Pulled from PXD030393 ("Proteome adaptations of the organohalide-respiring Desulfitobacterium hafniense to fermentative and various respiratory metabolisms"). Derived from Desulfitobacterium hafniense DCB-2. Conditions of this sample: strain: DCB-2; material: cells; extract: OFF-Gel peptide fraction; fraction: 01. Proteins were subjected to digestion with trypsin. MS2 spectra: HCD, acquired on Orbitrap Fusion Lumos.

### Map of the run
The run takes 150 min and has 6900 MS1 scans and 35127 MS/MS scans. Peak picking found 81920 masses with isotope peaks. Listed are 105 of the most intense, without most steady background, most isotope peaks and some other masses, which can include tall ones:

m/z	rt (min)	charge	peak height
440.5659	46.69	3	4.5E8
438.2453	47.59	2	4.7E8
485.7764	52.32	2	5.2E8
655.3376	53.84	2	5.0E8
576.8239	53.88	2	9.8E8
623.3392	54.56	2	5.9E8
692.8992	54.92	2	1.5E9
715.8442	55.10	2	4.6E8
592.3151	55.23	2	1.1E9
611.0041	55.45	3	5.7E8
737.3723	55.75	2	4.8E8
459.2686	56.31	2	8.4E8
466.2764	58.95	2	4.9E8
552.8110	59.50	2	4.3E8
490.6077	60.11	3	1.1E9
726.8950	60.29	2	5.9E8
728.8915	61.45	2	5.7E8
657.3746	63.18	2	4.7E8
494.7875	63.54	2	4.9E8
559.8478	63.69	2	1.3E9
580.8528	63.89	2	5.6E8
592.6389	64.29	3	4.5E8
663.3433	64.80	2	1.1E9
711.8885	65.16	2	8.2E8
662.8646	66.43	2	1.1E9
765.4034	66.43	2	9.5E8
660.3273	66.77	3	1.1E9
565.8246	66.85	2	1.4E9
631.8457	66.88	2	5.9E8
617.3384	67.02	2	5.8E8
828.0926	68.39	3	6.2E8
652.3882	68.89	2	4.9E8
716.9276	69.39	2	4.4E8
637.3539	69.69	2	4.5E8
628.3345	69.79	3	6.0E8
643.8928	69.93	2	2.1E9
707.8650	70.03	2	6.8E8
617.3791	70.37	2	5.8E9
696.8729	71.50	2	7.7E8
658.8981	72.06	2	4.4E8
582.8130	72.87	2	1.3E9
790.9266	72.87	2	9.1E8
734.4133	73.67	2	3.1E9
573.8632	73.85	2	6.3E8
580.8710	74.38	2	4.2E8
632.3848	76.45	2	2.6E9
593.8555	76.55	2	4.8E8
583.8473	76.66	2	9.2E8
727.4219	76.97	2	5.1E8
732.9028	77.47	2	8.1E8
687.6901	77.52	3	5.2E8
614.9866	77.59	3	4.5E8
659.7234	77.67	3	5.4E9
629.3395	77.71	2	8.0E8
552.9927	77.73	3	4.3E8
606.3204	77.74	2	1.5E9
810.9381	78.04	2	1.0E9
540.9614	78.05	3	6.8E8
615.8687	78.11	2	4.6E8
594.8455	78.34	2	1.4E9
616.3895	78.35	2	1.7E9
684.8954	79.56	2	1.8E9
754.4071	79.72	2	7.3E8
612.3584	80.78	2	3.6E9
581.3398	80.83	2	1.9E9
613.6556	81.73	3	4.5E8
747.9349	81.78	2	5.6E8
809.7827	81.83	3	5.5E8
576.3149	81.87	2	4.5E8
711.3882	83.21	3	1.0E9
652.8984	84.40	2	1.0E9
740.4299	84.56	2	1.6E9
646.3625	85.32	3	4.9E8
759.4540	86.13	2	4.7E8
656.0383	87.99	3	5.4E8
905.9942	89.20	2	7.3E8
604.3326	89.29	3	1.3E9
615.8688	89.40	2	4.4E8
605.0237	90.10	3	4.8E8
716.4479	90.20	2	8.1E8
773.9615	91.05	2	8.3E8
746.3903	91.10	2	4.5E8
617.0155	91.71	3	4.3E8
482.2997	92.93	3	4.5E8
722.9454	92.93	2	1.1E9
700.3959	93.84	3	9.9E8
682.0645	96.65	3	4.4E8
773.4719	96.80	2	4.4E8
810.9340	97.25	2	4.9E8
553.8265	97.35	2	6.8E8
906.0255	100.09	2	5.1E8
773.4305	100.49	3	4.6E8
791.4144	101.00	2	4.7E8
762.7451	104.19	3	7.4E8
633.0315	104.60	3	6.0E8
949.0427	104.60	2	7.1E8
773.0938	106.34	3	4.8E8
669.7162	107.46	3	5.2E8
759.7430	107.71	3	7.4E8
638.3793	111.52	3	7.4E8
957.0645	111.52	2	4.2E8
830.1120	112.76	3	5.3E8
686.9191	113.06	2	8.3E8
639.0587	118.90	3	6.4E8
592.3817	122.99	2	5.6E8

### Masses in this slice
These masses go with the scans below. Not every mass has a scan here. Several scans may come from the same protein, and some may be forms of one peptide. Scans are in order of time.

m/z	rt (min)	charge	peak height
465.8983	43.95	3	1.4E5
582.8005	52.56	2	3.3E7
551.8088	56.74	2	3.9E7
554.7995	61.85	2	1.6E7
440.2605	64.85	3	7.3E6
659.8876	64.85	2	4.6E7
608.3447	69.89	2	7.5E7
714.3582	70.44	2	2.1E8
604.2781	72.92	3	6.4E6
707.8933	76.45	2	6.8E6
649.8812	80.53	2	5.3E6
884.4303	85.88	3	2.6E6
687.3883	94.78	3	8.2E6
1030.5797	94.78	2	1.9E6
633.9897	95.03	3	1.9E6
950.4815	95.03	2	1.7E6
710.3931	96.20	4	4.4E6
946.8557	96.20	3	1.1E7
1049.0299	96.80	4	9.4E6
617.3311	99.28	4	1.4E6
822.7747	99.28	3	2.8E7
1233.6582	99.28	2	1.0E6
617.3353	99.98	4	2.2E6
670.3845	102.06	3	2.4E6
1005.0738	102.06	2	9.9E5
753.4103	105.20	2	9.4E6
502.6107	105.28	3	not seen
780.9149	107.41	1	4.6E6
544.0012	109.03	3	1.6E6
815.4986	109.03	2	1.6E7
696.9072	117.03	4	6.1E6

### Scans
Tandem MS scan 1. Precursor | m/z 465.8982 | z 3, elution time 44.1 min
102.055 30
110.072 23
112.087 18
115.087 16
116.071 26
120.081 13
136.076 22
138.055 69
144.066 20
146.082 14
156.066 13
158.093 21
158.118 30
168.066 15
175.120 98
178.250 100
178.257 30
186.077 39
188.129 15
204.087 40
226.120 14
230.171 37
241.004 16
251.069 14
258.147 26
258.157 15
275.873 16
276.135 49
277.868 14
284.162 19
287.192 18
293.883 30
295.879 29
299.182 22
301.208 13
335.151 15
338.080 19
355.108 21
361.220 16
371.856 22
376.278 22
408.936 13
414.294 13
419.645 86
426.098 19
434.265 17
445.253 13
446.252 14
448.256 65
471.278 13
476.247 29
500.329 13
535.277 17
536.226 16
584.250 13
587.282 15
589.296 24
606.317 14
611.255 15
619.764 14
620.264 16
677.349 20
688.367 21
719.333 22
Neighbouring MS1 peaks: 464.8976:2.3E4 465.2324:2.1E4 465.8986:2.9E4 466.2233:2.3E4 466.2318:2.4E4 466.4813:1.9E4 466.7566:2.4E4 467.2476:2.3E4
Interpreted peaks:
ion	m/z
y1	175.120
y3	361.220
y4	476.247
y7	719.333
b3	535.277
b4	606.317
b5	677.349
y1-NH3	158.093
y5-H2O	587.282
b3-CH4SO	471.278
Imm-E	102.055
Imm-R-NH3	112.087
intact tag	230.171
Proposed peptide: [+229.1629]-M[+15.9949]ASAAGGEDVSR (moderate, 70%)

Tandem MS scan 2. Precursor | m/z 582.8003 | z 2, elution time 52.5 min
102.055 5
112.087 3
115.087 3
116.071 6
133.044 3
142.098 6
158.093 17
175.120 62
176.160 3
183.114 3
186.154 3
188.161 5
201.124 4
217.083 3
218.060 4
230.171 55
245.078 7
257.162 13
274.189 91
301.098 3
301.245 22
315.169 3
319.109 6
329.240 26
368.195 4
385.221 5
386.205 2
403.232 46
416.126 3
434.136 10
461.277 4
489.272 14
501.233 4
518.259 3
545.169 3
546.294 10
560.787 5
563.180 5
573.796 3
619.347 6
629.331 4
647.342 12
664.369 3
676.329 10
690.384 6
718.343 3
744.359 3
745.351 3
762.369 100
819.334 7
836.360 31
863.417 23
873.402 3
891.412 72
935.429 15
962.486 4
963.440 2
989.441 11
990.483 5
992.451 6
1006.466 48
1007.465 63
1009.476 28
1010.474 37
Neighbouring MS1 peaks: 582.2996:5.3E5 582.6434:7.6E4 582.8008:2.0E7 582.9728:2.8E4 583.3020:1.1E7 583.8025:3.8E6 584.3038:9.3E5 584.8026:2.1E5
Interpreted peaks:
ion	m/z
y1	175.120
y2	274.189
y3	403.232
y4	518.259
y6	676.329
y7	836.360
b1	329.240
b2	489.272
b3	546.294
b4	647.342
b5	762.369
b6	891.412
b7	990.483
y1-NH3	158.093
y2-NH3	257.162
y3-H2O	385.221
y3-NH3	386.205
y4-NH3	501.233
y7-NH3	819.334
b4-H2O	629.331
b5-H2O	744.359
b6-H2O	873.402
a1	301.245
a2	461.277
a4	619.347
a6	863.417
a7	962.486
prec-H2O++	573.796
internal TD	217.083
internal C[+57.0215]G	218.060
internal DE	245.078
internal C[+57.0215]GT-H2O	301.098
internal C[+57.0215]GT	319.109
internal C[+57.0215]GTD	434.136
Imm-E	102.055
Imm-R-NH3	112.087
Imm-C(cam)	133.044
intact tag	230.171
Proposed peptide: [+229.1629]-VC[+57.0215]GTDEVR (very high, 99%)

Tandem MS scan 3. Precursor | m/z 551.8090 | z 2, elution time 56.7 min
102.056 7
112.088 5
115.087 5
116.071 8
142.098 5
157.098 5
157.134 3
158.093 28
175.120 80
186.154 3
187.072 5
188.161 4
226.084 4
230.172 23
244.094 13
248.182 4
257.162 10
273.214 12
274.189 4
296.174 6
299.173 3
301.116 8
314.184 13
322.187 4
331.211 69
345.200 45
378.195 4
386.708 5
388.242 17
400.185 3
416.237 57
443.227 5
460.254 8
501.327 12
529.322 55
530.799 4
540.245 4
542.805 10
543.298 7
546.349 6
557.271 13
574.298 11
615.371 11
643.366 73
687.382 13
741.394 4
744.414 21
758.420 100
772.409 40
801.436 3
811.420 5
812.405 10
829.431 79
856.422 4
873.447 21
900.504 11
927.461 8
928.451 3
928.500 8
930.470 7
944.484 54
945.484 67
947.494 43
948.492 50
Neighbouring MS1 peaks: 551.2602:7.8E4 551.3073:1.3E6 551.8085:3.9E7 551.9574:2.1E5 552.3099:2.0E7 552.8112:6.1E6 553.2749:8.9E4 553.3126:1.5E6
Interpreted peaks:
ion	m/z
y1	175.120
y2	274.189
y3	331.211
y4	460.254
y5	574.298
y6	687.382
y7	758.420
b1	345.200
b2	416.237
b3	529.322
b4	643.366
b5	772.409
b6	829.431
b7	928.500
y1-NH3	158.093
y2-NH3	257.162
y3-NH3	314.184
y4-NH3	443.227
y5-NH3	557.271
y7-NH3	741.394
b6-H2O	811.420
b6-NH3	812.405
a2	388.242
a3	501.327
a4	615.371
a5	744.414
a6	801.436
a7	900.504
prec-H2O++	542.805
prec-NH3++	543.298
internal GV	157.098
internal EG	187.072
internal NE-H2O	226.084
internal NE	244.094
internal ALN	299.173
internal NEG	301.116
internal NEGV	400.185
Imm-E	102.056
Imm-R-NH3	112.088
intact tag	230.172
Proposed peptide: [+229.1629]-DALNEGVR (very high, 99%)

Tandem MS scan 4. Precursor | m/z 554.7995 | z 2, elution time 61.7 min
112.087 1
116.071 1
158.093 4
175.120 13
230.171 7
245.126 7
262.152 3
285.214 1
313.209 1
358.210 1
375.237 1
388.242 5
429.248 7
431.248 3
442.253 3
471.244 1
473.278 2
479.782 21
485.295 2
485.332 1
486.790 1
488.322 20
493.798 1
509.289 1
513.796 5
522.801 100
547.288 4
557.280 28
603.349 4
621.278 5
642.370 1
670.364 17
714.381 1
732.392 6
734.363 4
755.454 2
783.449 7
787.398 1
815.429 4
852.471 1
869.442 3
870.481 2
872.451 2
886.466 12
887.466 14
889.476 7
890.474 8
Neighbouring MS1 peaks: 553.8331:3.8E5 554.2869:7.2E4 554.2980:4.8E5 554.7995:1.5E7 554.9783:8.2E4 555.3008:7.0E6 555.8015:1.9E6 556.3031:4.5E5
Interpreted peaks:
ion	m/z
y1	175.120
y2	262.152
y3	375.237
y4	488.322
y5	603.349
y6	732.392
b3	621.278
b4	734.363
y1-NH3	158.093
y2-NH3	245.126
y3-NH3	358.210
y6-H2O	714.381
b2-CH4SO	442.253
b3-CH4SO	557.280
b4-CH4SO	670.364
b5-CH4SO	783.449
b6-CH4SO	870.481
prec-CH4SO++	522.801
internal EDLI	471.244
Imm-R-NH3	112.087
intact tag	230.171
Proposed peptide: [+229.1629]-M[+15.9949]EDLISR (very high, 99%)

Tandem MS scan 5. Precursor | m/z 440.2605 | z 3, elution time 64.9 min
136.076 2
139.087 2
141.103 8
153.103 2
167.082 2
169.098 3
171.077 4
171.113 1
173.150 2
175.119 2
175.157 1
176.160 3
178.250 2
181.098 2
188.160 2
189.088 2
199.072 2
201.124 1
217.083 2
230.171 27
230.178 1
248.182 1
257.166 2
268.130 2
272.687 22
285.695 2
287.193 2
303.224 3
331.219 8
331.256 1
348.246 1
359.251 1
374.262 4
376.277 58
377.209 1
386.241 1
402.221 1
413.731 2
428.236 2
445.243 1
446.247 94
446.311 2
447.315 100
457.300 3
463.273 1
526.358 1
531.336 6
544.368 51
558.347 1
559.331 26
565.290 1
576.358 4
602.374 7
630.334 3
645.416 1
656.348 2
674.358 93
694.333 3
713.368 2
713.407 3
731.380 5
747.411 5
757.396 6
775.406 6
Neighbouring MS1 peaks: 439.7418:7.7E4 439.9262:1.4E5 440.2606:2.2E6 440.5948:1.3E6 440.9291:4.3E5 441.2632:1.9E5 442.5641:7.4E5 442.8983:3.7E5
Interpreted peaks:
ion	m/z
y1	376.277
y2	447.315
y3	544.368
y3++	272.687
y4	645.416
b1	331.219
b2	446.247
b3	559.331
b4	674.358
b5	775.406
y1-NH3	359.251
y3-H2O	526.358
b2-H2O	428.236
b4-H2O	656.348
b5-H2O	757.396
a1	303.224
a3	531.336
a5	747.411
internal PA-CO	141.103
internal PA	169.098
internal DT-CO	189.088
internal DT-H2O	199.072
internal DT	217.083
intact tag	230.171
Proposed peptide: [+229.1629]-TDIDTPAK[+229.1629] (very high, 99%)

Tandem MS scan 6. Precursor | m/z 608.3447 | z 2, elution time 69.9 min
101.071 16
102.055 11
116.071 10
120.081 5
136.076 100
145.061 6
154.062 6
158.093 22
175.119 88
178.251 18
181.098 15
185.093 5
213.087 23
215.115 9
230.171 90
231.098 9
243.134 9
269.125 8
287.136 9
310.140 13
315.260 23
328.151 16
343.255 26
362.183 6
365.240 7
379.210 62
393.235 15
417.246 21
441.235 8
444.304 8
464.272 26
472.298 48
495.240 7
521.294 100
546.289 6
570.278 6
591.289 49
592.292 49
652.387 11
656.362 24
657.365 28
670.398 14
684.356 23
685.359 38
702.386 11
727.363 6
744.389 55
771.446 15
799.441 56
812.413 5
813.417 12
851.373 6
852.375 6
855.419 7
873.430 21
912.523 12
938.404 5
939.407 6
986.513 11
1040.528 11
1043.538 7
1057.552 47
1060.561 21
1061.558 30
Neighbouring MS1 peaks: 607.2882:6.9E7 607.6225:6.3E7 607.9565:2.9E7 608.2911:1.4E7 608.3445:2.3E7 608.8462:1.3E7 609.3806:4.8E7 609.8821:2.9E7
Interpreted peaks:
ion	m/z
y1	175.119
y3	417.246
y4	546.289
y6	744.389
y7	873.430
b1	343.255
b2	472.298
b4	670.398
b5	799.441
b6	912.523
y1-NH3	158.093
y2-NH3	287.136
y6-NH3	727.363
y7-H2O	855.419
b4-H2O	652.387
a1	315.260
a2	444.304
a5	771.446
internal EPT-H2O	310.140
internal EPT	328.151
internal PTEI	441.235
internal PTEIE	570.278
Imm-E	102.055
intact tag	230.171
Proposed peptide: [+229.1629]-IEPTEIER (very high, 99%)
Likely co-fragmented peptide: [+229.1629]-YAGYQASGSDPDFGR [z=3] - y3 379.210, b2 464.272, b3 521.294, y5 591.289, b4 684.356, b5 812.413

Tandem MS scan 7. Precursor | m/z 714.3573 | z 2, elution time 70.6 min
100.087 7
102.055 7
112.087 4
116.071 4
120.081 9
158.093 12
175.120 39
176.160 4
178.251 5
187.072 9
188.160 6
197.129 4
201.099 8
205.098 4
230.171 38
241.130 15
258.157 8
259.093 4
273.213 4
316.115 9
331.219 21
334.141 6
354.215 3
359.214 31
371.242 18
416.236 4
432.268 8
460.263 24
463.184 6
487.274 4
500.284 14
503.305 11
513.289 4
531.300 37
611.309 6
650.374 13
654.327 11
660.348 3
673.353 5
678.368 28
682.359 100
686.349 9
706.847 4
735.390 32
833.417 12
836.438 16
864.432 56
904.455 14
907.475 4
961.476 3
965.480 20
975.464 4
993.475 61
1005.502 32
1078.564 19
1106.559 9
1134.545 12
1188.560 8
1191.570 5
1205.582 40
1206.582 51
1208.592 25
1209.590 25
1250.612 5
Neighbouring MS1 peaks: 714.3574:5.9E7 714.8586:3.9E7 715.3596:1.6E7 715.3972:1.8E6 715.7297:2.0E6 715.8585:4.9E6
Interpreted peaks:
ion	m/z
y1	175.120
b1	359.214
b2	460.263
b3	531.300
b4	678.368
b5	735.390
b6	864.432
b7	993.475
b8	1106.559
y1-NH3	158.093
y2-CH4SO	258.157
y3-CH4SO	371.242
y4-CH4SO	500.284
y6-CH4SO	686.349
y7-CH4SO	833.417
y8-CH4SO	904.455
y9-CH4SO	1005.502
b3-H2O	513.289
b7-H2O	975.464
a1	331.219
a2	432.268
a3	503.305
a4	650.374
a6	836.438
a7	965.480
a8	1078.564
prec-CH4SO++	682.359
internal GEE	316.115
internal FGE	334.141
internal FGEE	463.184
Imm-E	102.055
Imm-R-NH3	112.087
Imm-F	120.081
intact tag	230.171
Proposed peptide: [+229.1629]-ETAFGEEIM[+15.9949]R (very high, 99%)

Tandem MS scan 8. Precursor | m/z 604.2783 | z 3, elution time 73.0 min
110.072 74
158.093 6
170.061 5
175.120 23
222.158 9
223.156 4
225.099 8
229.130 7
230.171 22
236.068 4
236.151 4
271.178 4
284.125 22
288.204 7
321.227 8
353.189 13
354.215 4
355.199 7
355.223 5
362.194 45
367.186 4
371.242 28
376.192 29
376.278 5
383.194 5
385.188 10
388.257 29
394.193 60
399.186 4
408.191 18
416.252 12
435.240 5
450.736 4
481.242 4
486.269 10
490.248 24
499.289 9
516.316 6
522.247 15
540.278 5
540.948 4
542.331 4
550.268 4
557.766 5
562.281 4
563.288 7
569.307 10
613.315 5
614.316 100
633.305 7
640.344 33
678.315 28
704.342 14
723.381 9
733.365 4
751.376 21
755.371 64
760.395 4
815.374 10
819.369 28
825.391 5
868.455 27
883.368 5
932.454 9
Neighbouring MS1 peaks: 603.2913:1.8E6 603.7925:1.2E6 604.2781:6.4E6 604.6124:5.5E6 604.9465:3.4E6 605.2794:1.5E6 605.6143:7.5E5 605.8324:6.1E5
Interpreted peaks:
ion	m/z
y1	175.120
y2	288.204
y7	883.368
b1	416.252
b2	563.288
b3	678.315
b4	815.374
b4++	408.191
b6++	522.247
b7++	557.766
y1-NH3	158.093
y2-NH3	271.178
b2-CH4SO	499.289
b3-CH4SO	614.316
b4-CH4SO	751.376
b4-H2O++	399.186
a1	388.257
Imm-H	110.072
intact tag	230.171
Proposed peptide: [+229.1629]-WM[+15.9949]DHLDAM[+31.9898]DMLR (moderate, 70%); else [+229.1629]-WM[+15.9949]DHLDAMDM[+31.9898]LR (very low, 20%)

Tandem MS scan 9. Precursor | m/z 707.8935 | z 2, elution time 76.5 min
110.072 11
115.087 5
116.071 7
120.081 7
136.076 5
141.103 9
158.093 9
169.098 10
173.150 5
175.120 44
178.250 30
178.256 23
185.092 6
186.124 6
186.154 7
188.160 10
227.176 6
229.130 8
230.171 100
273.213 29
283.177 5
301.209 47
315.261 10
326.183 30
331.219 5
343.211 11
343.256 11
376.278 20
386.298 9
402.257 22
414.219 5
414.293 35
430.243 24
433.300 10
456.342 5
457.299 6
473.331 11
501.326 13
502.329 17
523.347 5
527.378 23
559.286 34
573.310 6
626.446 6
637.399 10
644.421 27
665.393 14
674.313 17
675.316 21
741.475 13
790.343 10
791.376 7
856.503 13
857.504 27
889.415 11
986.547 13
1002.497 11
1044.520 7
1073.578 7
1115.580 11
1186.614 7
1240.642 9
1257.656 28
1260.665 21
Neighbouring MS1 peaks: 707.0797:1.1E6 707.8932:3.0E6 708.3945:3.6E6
Interpreted peaks:
ion	m/z
y1	175.120
y3	343.211
y4	430.243
y5	559.286
y6	674.313
b1	301.209
b2	414.293
b3	527.378
b4	626.446
b5	741.475
b6	856.503
y1-NH3	158.093
y2-NH3	229.130
y3-NH3	326.183
a1	273.213
a2	386.298
intact tag	230.171
Proposed peptide: [+229.1629]-ALLVDDESPAR (very high, 99%)

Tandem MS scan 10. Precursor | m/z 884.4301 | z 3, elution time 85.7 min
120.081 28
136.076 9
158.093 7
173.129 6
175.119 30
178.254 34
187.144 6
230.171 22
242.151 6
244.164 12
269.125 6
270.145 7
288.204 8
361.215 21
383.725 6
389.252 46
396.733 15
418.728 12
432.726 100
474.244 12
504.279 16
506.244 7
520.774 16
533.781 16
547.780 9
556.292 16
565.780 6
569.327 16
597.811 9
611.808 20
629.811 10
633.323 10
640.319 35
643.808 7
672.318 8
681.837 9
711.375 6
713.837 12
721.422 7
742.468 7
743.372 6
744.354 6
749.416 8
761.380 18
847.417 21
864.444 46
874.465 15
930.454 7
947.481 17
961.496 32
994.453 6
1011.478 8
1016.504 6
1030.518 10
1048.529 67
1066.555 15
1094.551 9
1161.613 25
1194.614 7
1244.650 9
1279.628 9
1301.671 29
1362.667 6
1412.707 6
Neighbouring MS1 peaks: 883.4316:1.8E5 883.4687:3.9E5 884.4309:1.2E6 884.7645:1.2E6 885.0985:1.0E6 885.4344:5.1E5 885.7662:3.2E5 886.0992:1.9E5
Interpreted peaks:
ion	m/z
y1	175.119
y2	288.204
y3	389.252
y4	504.279
y5	633.323
y6	761.380
y7	874.465
y8	961.496
y9	1048.529
y10	1161.613
b4	749.416
b5	864.444
b5++	432.726
b6	1011.478
b6++	506.244
b8++	643.808
b9++	672.318
y1-NH3	158.093
y6-H2O	743.372
y6-NH3	744.354
y9-H2O	1030.518
y11-CH4SO	1244.650
y12-CH4SO	1301.671
b3-NH3	569.327
b5-NH3	847.417
b6-CH4SO	947.481
b6-NH3	994.453
b7-CH4SO	1094.551
b9-CH4SO	1279.628
a4	721.422
internal IQ	242.151
Imm-F	120.081
Imm-Y	136.076
intact tag	230.171
Proposed peptide: [+229.1629]-REAYDM[+15.9949]FQGM[+15.9949]ISSIQEDTIR (very high, 99%)

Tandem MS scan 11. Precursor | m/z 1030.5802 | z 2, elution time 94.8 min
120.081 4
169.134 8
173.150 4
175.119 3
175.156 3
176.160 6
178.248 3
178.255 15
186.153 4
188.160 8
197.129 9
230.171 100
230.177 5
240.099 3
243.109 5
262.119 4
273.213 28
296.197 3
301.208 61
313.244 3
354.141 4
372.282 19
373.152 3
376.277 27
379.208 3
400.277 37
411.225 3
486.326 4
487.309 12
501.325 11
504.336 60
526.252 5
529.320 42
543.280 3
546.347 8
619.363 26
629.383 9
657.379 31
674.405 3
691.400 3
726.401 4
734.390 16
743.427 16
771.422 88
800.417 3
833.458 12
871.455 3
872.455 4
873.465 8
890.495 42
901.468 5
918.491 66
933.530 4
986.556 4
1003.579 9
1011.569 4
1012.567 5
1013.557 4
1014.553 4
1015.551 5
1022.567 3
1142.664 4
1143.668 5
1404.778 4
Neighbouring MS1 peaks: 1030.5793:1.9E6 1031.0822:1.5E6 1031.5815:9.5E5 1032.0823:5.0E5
Interpreted peaks:
ion	m/z
y1	376.277
y2	504.336
y3	619.363
y4	734.390
y5	833.458
y8	1142.664
b1	301.208
b2	400.277
b3	529.320
b4	657.379
b5	771.422
b6	918.491
y2-H2O	486.326
y2-NH3	487.309
y7-H2O	1011.569
b6-NH3	901.468
b7-H2O	1013.557
b7-NH3	1014.553
a1	273.213
a2	372.282
a3	501.325
a4	629.383
a5	743.427
a6	890.495
internal PV-CO	169.134
internal PV	197.129
internal QN	243.109
internal NF	262.119
internal PVV	296.197
internal PVVD	411.225
internal PVVDD	526.252
Imm-F	120.081
intact tag	230.171
y7-H2O 13C	1012.567
b7-NH3 13C	1015.551
y8 13C	1143.668
Proposed peptide: [+229.1629]-AVEQNFIPVVDDQK[+229.1629] (very high, 99%)

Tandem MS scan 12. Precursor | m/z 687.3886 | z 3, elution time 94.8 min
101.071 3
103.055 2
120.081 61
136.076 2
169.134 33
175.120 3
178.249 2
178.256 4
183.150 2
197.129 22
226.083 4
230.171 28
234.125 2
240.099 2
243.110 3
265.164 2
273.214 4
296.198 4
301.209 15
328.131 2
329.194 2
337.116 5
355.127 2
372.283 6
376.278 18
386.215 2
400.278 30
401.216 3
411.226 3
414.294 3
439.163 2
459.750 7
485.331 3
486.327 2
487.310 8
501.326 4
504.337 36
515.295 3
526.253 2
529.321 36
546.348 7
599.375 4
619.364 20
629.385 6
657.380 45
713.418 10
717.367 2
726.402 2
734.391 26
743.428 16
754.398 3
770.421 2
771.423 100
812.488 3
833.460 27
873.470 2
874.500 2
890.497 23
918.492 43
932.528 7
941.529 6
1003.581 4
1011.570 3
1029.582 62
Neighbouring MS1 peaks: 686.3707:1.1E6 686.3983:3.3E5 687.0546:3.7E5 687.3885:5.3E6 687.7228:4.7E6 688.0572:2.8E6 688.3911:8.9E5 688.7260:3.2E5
Same neutral mass as scan 11, at another charge and at about the same time. Recurring here: scan 11's b4, b5, b6, y1, y2, y3, y4 and y5.
Interpreted peaks:
ion	m/z
y1	376.278
y2	504.337
y3	619.364
y4	734.391
y5	833.460
y6	932.528
y7	1029.582
y7++	515.295
b1	301.209
b2	400.278
b3	529.321
b4	657.380
b5	771.423
b6	918.492
y2-H2O	486.327
y2-NH3	487.310
y4-NH3	717.367
y7-H2O	1011.570
b5-NH3	754.398
a1	273.214
a2	372.283
a3	501.326
a4	629.385
a5	743.428
a6	890.497
internal PV-CO	169.134
internal PV	197.129
internal QN	243.110
internal PVV	296.198
internal PVVD	411.226
internal PVVDD	526.253
Imm-Q	101.071
Imm-F	120.081
intact tag	230.171
Proposed peptide: [+229.1629]-AVEQNFIPVVDDQK[+229.1629] (very high, 99%)

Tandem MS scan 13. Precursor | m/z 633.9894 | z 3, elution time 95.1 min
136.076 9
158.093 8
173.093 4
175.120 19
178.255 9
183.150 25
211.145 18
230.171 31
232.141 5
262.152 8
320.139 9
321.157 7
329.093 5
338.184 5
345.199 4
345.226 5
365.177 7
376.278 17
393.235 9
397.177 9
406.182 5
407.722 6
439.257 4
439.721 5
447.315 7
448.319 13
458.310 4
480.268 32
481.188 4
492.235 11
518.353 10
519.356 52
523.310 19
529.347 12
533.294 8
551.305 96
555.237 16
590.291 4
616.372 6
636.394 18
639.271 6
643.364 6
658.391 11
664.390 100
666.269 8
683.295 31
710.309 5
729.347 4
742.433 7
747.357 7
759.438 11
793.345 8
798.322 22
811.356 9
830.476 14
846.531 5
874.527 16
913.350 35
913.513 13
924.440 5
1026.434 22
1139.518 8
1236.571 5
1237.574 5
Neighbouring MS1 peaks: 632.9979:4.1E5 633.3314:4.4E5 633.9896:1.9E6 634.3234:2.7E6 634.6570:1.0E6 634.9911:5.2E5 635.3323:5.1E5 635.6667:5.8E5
Interpreted peaks:
ion	m/z
y1	175.120
y2	338.184
y4	555.237
y5	683.295
y6	798.322
y7	913.350
y8	1026.434
y9	1139.518
y10	1236.571
b1	393.235
b2	480.268
b3	551.305
b4	664.390
b6	874.527
y1-NH3	158.093
y2-NH3	321.157
y3-NH3	481.188
y5-NH3	666.269
b3-H2O	533.294
a3	523.310
a4	636.394
a6	846.531
internal IP-CO	183.150
internal IP	211.145
internal PLID	439.257
Imm-Y	136.076
intact tag	230.171
y10 13C	1237.574
Proposed peptide: [+229.1629]-YSAIPLIDDQGC[+57.0215]YR (very high, 99%)

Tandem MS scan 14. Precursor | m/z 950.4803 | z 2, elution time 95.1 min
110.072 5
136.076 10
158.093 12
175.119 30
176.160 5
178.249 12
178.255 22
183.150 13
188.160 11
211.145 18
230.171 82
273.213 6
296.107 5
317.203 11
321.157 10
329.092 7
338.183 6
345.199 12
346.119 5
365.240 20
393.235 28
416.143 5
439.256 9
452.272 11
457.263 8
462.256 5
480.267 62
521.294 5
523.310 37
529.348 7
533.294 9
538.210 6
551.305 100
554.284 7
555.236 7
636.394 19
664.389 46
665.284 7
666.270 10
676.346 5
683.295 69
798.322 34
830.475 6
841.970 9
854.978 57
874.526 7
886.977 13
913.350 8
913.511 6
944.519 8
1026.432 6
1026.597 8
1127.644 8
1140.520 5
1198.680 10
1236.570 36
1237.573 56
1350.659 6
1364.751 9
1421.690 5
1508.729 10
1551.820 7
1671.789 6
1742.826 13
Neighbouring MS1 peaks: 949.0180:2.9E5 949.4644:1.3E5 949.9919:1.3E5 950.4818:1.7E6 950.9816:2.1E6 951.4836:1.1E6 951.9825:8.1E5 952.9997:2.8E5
Same neutral mass as scan 13, in a different charge state and at about the same time. Shared peaks include scan 13's y1, y2, y4, y5, y6, y7, y8 and y10.
Interpreted peaks:
ion	m/z
y1	175.119
y2	338.183
y4	555.236
y5	683.295
y6	798.322
y7	913.350
y8	1026.432
y10	1236.570
b1	393.235
b2	480.267
b3	551.305
b4	664.389
b6	874.526
y1-NH3	158.093
y2-NH3	321.157
y4-NH3	538.210
y5-NH3	666.270
b2-H2O	462.256
b3-H2O	533.294
a1	365.240
a2	452.272
a3	523.310
a4	636.394
internal IP-CO	183.150
internal IP	211.145
internal QGC[+57.0215]	346.119
internal DDQG	416.143
internal PLID	439.256
internal PLIDD	554.284
Imm-Y	136.076
intact tag	230.171
Proposed peptide: [+229.1629]-YSAIPLIDDQGC[+57.0215]YR (very high, 99%)

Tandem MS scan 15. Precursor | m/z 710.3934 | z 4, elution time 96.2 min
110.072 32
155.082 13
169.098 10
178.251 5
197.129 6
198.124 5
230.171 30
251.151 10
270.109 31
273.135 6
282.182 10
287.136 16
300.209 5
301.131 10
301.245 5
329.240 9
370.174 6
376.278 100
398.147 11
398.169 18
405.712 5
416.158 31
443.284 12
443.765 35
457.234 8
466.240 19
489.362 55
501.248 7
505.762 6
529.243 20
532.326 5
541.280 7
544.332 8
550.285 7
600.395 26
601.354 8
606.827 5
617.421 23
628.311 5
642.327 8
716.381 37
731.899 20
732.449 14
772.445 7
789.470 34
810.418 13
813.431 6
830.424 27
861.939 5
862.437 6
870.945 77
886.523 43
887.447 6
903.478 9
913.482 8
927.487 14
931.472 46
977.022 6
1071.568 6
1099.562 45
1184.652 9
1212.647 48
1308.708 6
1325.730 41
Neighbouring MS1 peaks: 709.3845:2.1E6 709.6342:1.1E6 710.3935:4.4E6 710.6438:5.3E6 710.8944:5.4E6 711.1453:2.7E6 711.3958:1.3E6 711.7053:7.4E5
Interpreted peaks:
ion	m/z
y1	376.278
y2	489.362
y3	617.421
y4	732.449
y5	789.470
y6	886.523
y6++	443.765
b1	329.240
b2	443.284
b3	544.332
b4	601.354
b5	716.381
b6	830.424
b7	931.472
b9	1099.562
b10	1212.647
b11	1325.730
b12++	731.899
b13++	813.431
b14++	870.945
b15++	927.487
b16++	977.022
y3-NH3	600.395
y5-NH3	772.445
b11-NH3	1308.708
b14-H2O++	861.939
b14-NH3++	862.437
a1	301.245
a7	903.478
a9	1071.568
a10	1184.652
internal PG	155.082
internal PA	169.098
internal VP	197.129
internal IH	251.151
internal PGD	270.109
internal HY-CO	273.135
internal PAI	282.182
internal HY	301.131
internal PGDQ	398.169
internal HYD	416.158
internal IHYD	529.243
internal PAIIH	532.326
Imm-H	110.072
intact tag	230.171
Proposed peptide: [+229.1629]-VNTGDNTPAIIHYDIVPGDQLK[+229.1629] (very high, 99%)

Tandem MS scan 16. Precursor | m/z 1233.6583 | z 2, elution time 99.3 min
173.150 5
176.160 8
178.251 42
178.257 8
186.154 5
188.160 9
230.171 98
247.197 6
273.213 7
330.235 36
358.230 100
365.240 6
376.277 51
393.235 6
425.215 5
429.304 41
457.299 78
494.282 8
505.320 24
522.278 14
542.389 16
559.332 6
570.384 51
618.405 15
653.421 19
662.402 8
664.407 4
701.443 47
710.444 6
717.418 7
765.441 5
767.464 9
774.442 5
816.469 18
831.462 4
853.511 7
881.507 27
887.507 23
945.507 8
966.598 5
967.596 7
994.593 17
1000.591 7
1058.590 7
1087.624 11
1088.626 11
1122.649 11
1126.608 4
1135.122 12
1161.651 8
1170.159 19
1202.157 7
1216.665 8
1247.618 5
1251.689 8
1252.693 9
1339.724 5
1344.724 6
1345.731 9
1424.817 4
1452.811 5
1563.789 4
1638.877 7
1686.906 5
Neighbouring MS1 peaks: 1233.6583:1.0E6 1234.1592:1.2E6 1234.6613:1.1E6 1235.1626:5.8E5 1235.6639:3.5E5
Interpreted peaks:
ion	m/z
y1	376.277
y2	505.320
y3	618.405
y4	765.441
b1	358.230
b2	457.299
b3	570.384
b4	717.418
b5	774.442
b6	831.462
b7	945.507
b8	1058.590
y4-CH4SO	701.443
y5-CH4SO	816.469
y6-CH4SO	887.507
y7-CH4SO	1000.591
y8-CH4SO	1087.624
y9-CH4SO	1216.665
y10-CH4SO	1344.724
b4-CH4SO	653.421
b5-CH4SO	710.444
b6-CH4SO	767.464
b7-CH4SO	881.507
b8-CH4SO	994.593
b9-CH4SO	1122.649
b10-CH4SO	1251.689
a1	330.235
a2	429.304
a3	542.389
intact tag	230.171
y8-CH4SO 13C	1088.626
b10-CH4SO 13C	1252.693
y10-CH4SO 13C	1345.731
Proposed peptide: [+229.1629]-QVLM[+15.9949]GGNIQESIADM[+15.9949]LEK[+229.1629] (very high, 99%)

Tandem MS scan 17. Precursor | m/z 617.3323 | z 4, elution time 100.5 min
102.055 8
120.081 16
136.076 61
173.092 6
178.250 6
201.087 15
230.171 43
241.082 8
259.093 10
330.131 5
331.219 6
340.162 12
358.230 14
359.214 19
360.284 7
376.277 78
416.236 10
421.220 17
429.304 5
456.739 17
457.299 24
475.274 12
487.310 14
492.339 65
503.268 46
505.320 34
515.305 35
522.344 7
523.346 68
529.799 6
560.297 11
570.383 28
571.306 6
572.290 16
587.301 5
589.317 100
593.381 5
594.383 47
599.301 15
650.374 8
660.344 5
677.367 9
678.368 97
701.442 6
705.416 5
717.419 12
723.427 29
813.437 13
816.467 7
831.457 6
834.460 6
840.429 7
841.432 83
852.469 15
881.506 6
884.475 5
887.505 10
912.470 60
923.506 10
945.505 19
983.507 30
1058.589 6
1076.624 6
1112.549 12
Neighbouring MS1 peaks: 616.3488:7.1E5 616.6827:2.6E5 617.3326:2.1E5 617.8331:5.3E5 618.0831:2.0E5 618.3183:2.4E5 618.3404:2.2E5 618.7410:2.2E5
Same neutral mass as scan 16, at another charge. Recurring here: scan 16's b2, b3, b4, b6, b7, b8, y1 and y2.
Interpreted peaks:
ion	m/z
y1	376.277
y2	505.320
b1	358.230
b2	457.299
b3	570.383
b4	717.419
b6	831.457
b7	945.505
b8	1058.589
y2-H2O	487.310
y4-CH4SO	701.442
y5-CH4SO	816.467
y6-CH4SO	887.505
b7-CH4SO	881.506
a2	429.304
Imm-E	102.055
intact tag	230.171
Proposed peptide: [+229.1629]-QVLM[+15.9949]GGNIQESIADM[+15.9949]LEK[+229.1629] (very high, 99%)

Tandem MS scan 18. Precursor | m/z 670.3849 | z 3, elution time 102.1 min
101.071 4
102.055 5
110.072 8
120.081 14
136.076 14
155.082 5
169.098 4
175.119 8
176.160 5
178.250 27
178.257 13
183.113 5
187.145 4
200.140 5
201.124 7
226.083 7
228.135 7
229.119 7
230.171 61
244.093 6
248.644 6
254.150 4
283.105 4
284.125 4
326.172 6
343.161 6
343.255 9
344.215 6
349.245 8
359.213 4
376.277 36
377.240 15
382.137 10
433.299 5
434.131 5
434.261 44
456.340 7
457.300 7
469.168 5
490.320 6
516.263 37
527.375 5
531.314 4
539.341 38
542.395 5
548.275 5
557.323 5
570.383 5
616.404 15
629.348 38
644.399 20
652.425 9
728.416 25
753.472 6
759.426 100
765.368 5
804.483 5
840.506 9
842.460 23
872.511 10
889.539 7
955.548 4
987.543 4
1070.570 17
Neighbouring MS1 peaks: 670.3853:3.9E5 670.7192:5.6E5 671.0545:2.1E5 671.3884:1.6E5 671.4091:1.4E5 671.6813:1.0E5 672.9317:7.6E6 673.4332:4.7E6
Interpreted peaks:
ion	m/z
y1	376.277
y2	539.341
y3	652.425
y4	753.472
y4++	377.240
y5	840.506
b1	344.215
b3	516.263
b4	629.348
b5	728.416
b6	842.460
b7	955.548
b8	1070.570
internal NID	343.161
Imm-Y	136.076
intact tag	230.171
Proposed peptide: [+229.1629]-NGDIVNIDVSTLYK[+229.1629] (very high, 99%)

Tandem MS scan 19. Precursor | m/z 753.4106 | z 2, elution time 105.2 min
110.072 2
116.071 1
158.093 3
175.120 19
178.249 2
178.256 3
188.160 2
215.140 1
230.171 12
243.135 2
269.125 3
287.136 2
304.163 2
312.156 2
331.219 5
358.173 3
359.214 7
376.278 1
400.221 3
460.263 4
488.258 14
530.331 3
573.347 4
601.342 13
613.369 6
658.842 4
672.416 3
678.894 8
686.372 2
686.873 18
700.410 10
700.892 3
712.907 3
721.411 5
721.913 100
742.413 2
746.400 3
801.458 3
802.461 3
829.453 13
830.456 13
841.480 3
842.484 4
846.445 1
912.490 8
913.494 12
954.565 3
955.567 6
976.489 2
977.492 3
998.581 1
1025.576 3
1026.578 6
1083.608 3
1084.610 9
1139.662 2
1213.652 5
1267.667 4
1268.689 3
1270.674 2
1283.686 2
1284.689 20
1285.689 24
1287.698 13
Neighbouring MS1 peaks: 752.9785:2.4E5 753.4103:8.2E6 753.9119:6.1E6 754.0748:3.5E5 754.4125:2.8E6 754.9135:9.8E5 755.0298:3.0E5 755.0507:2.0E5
Interpreted peaks:
ion	m/z
y1	175.120
y2	304.163
y4	530.331
b1	359.214
b2	488.258
b3	601.342
b4	700.410
b5	829.453
b6	976.489
y1-NH3	158.093
y2-NH3	287.136
y3-NH3	400.221
y5-CH4SO	613.369
y6-CH4SO	742.413
y7-CH4SO	841.480
y8-CH4SO	954.565
y9-CH4SO	1083.608
b6-CH4SO	912.490
b7-CH4SO	1025.576
a1	331.219
a2	460.263
a3	573.347
a4	672.416
a5	801.458
prec-CH4SO++	721.411
intact tag	230.171
a5 13C	802.461
b5 13C	830.456
Proposed peptide: [+229.1629]-EEIVEM[+15.9949]LLER (very high, 99%)

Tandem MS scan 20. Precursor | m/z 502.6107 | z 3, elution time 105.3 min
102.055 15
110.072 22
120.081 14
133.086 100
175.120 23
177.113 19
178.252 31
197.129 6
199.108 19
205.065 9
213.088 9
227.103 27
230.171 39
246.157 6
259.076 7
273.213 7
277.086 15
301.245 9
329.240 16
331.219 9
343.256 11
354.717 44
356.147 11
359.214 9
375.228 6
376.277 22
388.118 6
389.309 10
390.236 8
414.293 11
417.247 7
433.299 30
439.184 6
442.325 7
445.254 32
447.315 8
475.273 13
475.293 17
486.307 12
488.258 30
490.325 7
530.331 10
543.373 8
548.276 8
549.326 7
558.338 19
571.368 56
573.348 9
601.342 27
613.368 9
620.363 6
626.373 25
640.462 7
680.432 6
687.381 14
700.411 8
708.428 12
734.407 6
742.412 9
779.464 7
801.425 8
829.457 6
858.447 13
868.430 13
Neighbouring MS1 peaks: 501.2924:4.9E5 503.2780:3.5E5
The same neutral mass as scan 19, in a different charge state and at about the same time. Shared peaks include that scan's b1, b2, b3, b4, b5, y1 and y4.
Interpreted peaks:
ion	m/z
y1	175.120
y3	417.247
y4	530.331
b1	359.214
b2	488.258
b3	601.342
b4	700.411
b5	829.457
y5-CH4SO	613.368
y6-CH4SO	742.412
a1	331.219
a3	573.348
Imm-E	102.055
intact tag	230.171
Proposed peptide: [+229.1629]-EEIVEM[+15.9949]LLER (high, 90%)

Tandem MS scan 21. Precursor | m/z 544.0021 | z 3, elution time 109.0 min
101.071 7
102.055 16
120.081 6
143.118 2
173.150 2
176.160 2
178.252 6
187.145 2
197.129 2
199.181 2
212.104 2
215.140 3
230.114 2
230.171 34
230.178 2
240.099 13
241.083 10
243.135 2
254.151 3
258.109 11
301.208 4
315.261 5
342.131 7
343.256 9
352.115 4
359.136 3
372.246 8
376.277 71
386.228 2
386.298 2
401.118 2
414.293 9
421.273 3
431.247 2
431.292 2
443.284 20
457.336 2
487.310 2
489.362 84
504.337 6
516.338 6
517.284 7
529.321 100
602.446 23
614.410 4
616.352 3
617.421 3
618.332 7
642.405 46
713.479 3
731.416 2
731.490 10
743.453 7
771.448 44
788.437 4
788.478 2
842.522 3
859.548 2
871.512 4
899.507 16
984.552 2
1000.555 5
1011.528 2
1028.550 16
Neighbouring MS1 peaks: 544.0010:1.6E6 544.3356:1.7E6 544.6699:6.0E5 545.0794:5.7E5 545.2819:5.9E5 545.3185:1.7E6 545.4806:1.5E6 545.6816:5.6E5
Interpreted peaks:
ion	m/z
y1	376.277
y2	489.362
y3	602.446
y4	731.490
y5	859.548
b1	343.256
b2	414.293
b3	529.321
b4	642.405
b5	771.448
b6	899.507
b7	1028.550
y4-H2O	713.479
y5-NH3	842.522
y5-H2O++	421.273
b7-NH3	1011.528
a1	315.261
a2	386.298
a4	614.410
a5	743.453
a6	871.512
a7	1000.555
internal IE-CO	215.140
internal EQ-CO	230.114
internal EQ-H2O	240.099
internal IE	243.135
internal EQ	258.109
Imm-Q	101.071
Imm-E	102.055
intact tag	230.171
Proposed peptide: [+229.1629]-LADIEQEILK[+229.1629] (very high, 99%)

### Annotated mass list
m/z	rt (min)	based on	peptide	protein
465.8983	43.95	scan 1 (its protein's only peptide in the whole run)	[+229.1629]-M[+15.9949]ASAAGGEDVSR (uncertain)	Fumarate reductase/succinate dehydrogenase flavoprotein domain protein (B8FSM6), if the peptide is right (rests on one peptide)
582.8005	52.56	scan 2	[+229.1629]-VC[+57.0215]GTDEVR	dltC
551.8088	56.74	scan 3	[+229.1629]-DALNEGVR	Hydro-lyase, Fe-S type, tartrate/fumarate subfamily, alpha subunit (B8FVK0)
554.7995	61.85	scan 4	[+229.1629]-M[+15.9949]EDLISR	CBS domain containing protein (B8G2K8)
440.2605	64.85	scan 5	[+229.1629]-TDIDTPAK[+229.1629]	dltC
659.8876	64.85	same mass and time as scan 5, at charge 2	[+229.1629]-TDIDTPAK[+229.1629]	dltC
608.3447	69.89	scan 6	[+229.1629]-IEPTEIER	dltC
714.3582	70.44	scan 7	[+229.1629]-ETAFGEEIM[+15.9949]R	secA
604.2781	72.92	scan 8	[+229.1629]-WM[+15.9949]DHLDAM[+31.9898]DMLR (site uncertain)	secA
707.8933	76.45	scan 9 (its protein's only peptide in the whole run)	[+229.1629]-ALLVDDESPAR	Stage 0 sporulation protein A homolog (B8FVL1) (rests on one peptide)
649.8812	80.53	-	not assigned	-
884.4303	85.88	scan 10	[+229.1629]-REAYDM[+15.9949]FQGM[+15.9949]ISSIQEDTIR	secA
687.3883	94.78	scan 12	[+229.1629]-AVEQNFIPVVDDQK[+229.1629]	CBS domain containing protein (B8G2K8)
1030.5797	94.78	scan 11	[+229.1629]-AVEQNFIPVVDDQK[+229.1629]	CBS domain containing protein (B8G2K8)
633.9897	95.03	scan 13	[+229.1629]-YSAIPLIDDQGC[+57.0215]YR	CBS domain containing protein (B8G2K8)
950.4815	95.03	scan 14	[+229.1629]-YSAIPLIDDQGC[+57.0215]YR	CBS domain containing protein (B8G2K8)
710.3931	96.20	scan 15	[+229.1629]-VNTGDNTPAIIHYDIVPGDQLK[+229.1629]	Hydro-lyase, Fe-S type, tartrate/fumarate subfamily, alpha subunit (B8FVK0)
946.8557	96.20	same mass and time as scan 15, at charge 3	[+229.1629]-VNTGDNTPAIIHYDIVPGDQLK[+229.1629]	Hydro-lyase, Fe-S type, tartrate/fumarate subfamily, alpha subunit (B8FVK0)
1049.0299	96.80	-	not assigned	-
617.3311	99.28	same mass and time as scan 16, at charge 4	[+229.1629]-QVLM[+15.9949]GGNIQESIADM[+15.9949]LEK[+229.1629]	secA
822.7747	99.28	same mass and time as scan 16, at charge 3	[+229.1629]-QVLM[+15.9949]GGNIQESIADM[+15.9949]LEK[+229.1629]	secA
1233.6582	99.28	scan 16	[+229.1629]-QVLM[+15.9949]GGNIQESIADM[+15.9949]LEK[+229.1629]	secA
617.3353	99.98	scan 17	[+229.1629]-QVLM[+15.9949]GGNIQESIADM[+15.9949]LEK[+229.1629]	secA
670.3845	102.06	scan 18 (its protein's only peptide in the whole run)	[+229.1629]-NGDIVNIDVSTLYK[+229.1629]	map (rests on one peptide)
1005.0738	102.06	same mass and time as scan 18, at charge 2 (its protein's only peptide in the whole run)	[+229.1629]-NGDIVNIDVSTLYK[+229.1629]	map (rests on one peptide)
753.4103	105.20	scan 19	[+229.1629]-EEIVEM[+15.9949]LLER	secA
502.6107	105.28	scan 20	[+229.1629]-EEIVEM[+15.9949]LLER	secA
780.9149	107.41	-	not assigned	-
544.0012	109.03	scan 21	[+229.1629]-LADIEQEILK[+229.1629]	Hydro-lyase, Fe-S type, tartrate/fumarate subfamily, alpha subunit (B8FVK0)
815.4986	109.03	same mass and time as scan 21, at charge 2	[+229.1629]-LADIEQEILK[+229.1629]	Hydro-lyase, Fe-S type, tartrate/fumarate subfamily, alpha subunit (B8FVK0)
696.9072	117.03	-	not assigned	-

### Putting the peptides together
- Scans 2, 5 and 6: 3 peptides of D-alanyl carrier protein (dltC, B8FZF2). These scans cover residues 12-19 and 51-66 of its 77 residues.
- Scans 3, 15 and 21: 3 peptides of Hydro-lyase, Fe-S type, tartrate/fumarate subfamily, alpha subunit (Dhaf_4397, B8FVK0). These scans cover residues 92-99, 119-140 and 221-230 of its 289 residues.
- Scans 4, 11, 12, 13 and 14: 3 peptides of CBS domain containing protein (Dhaf_3340, B8G2K8). These scans cover residues 34-47 and 93-113 of its 142 residues.
- Scans 7, 8, 10, 16, 17, 19 and 20: 5 peptides of Protein translocase subunit SecA (secA, Q24MT3). These scans cover residues 615-632, 681-690, 699-708, 723-734 and 753-772 of its 834 residues.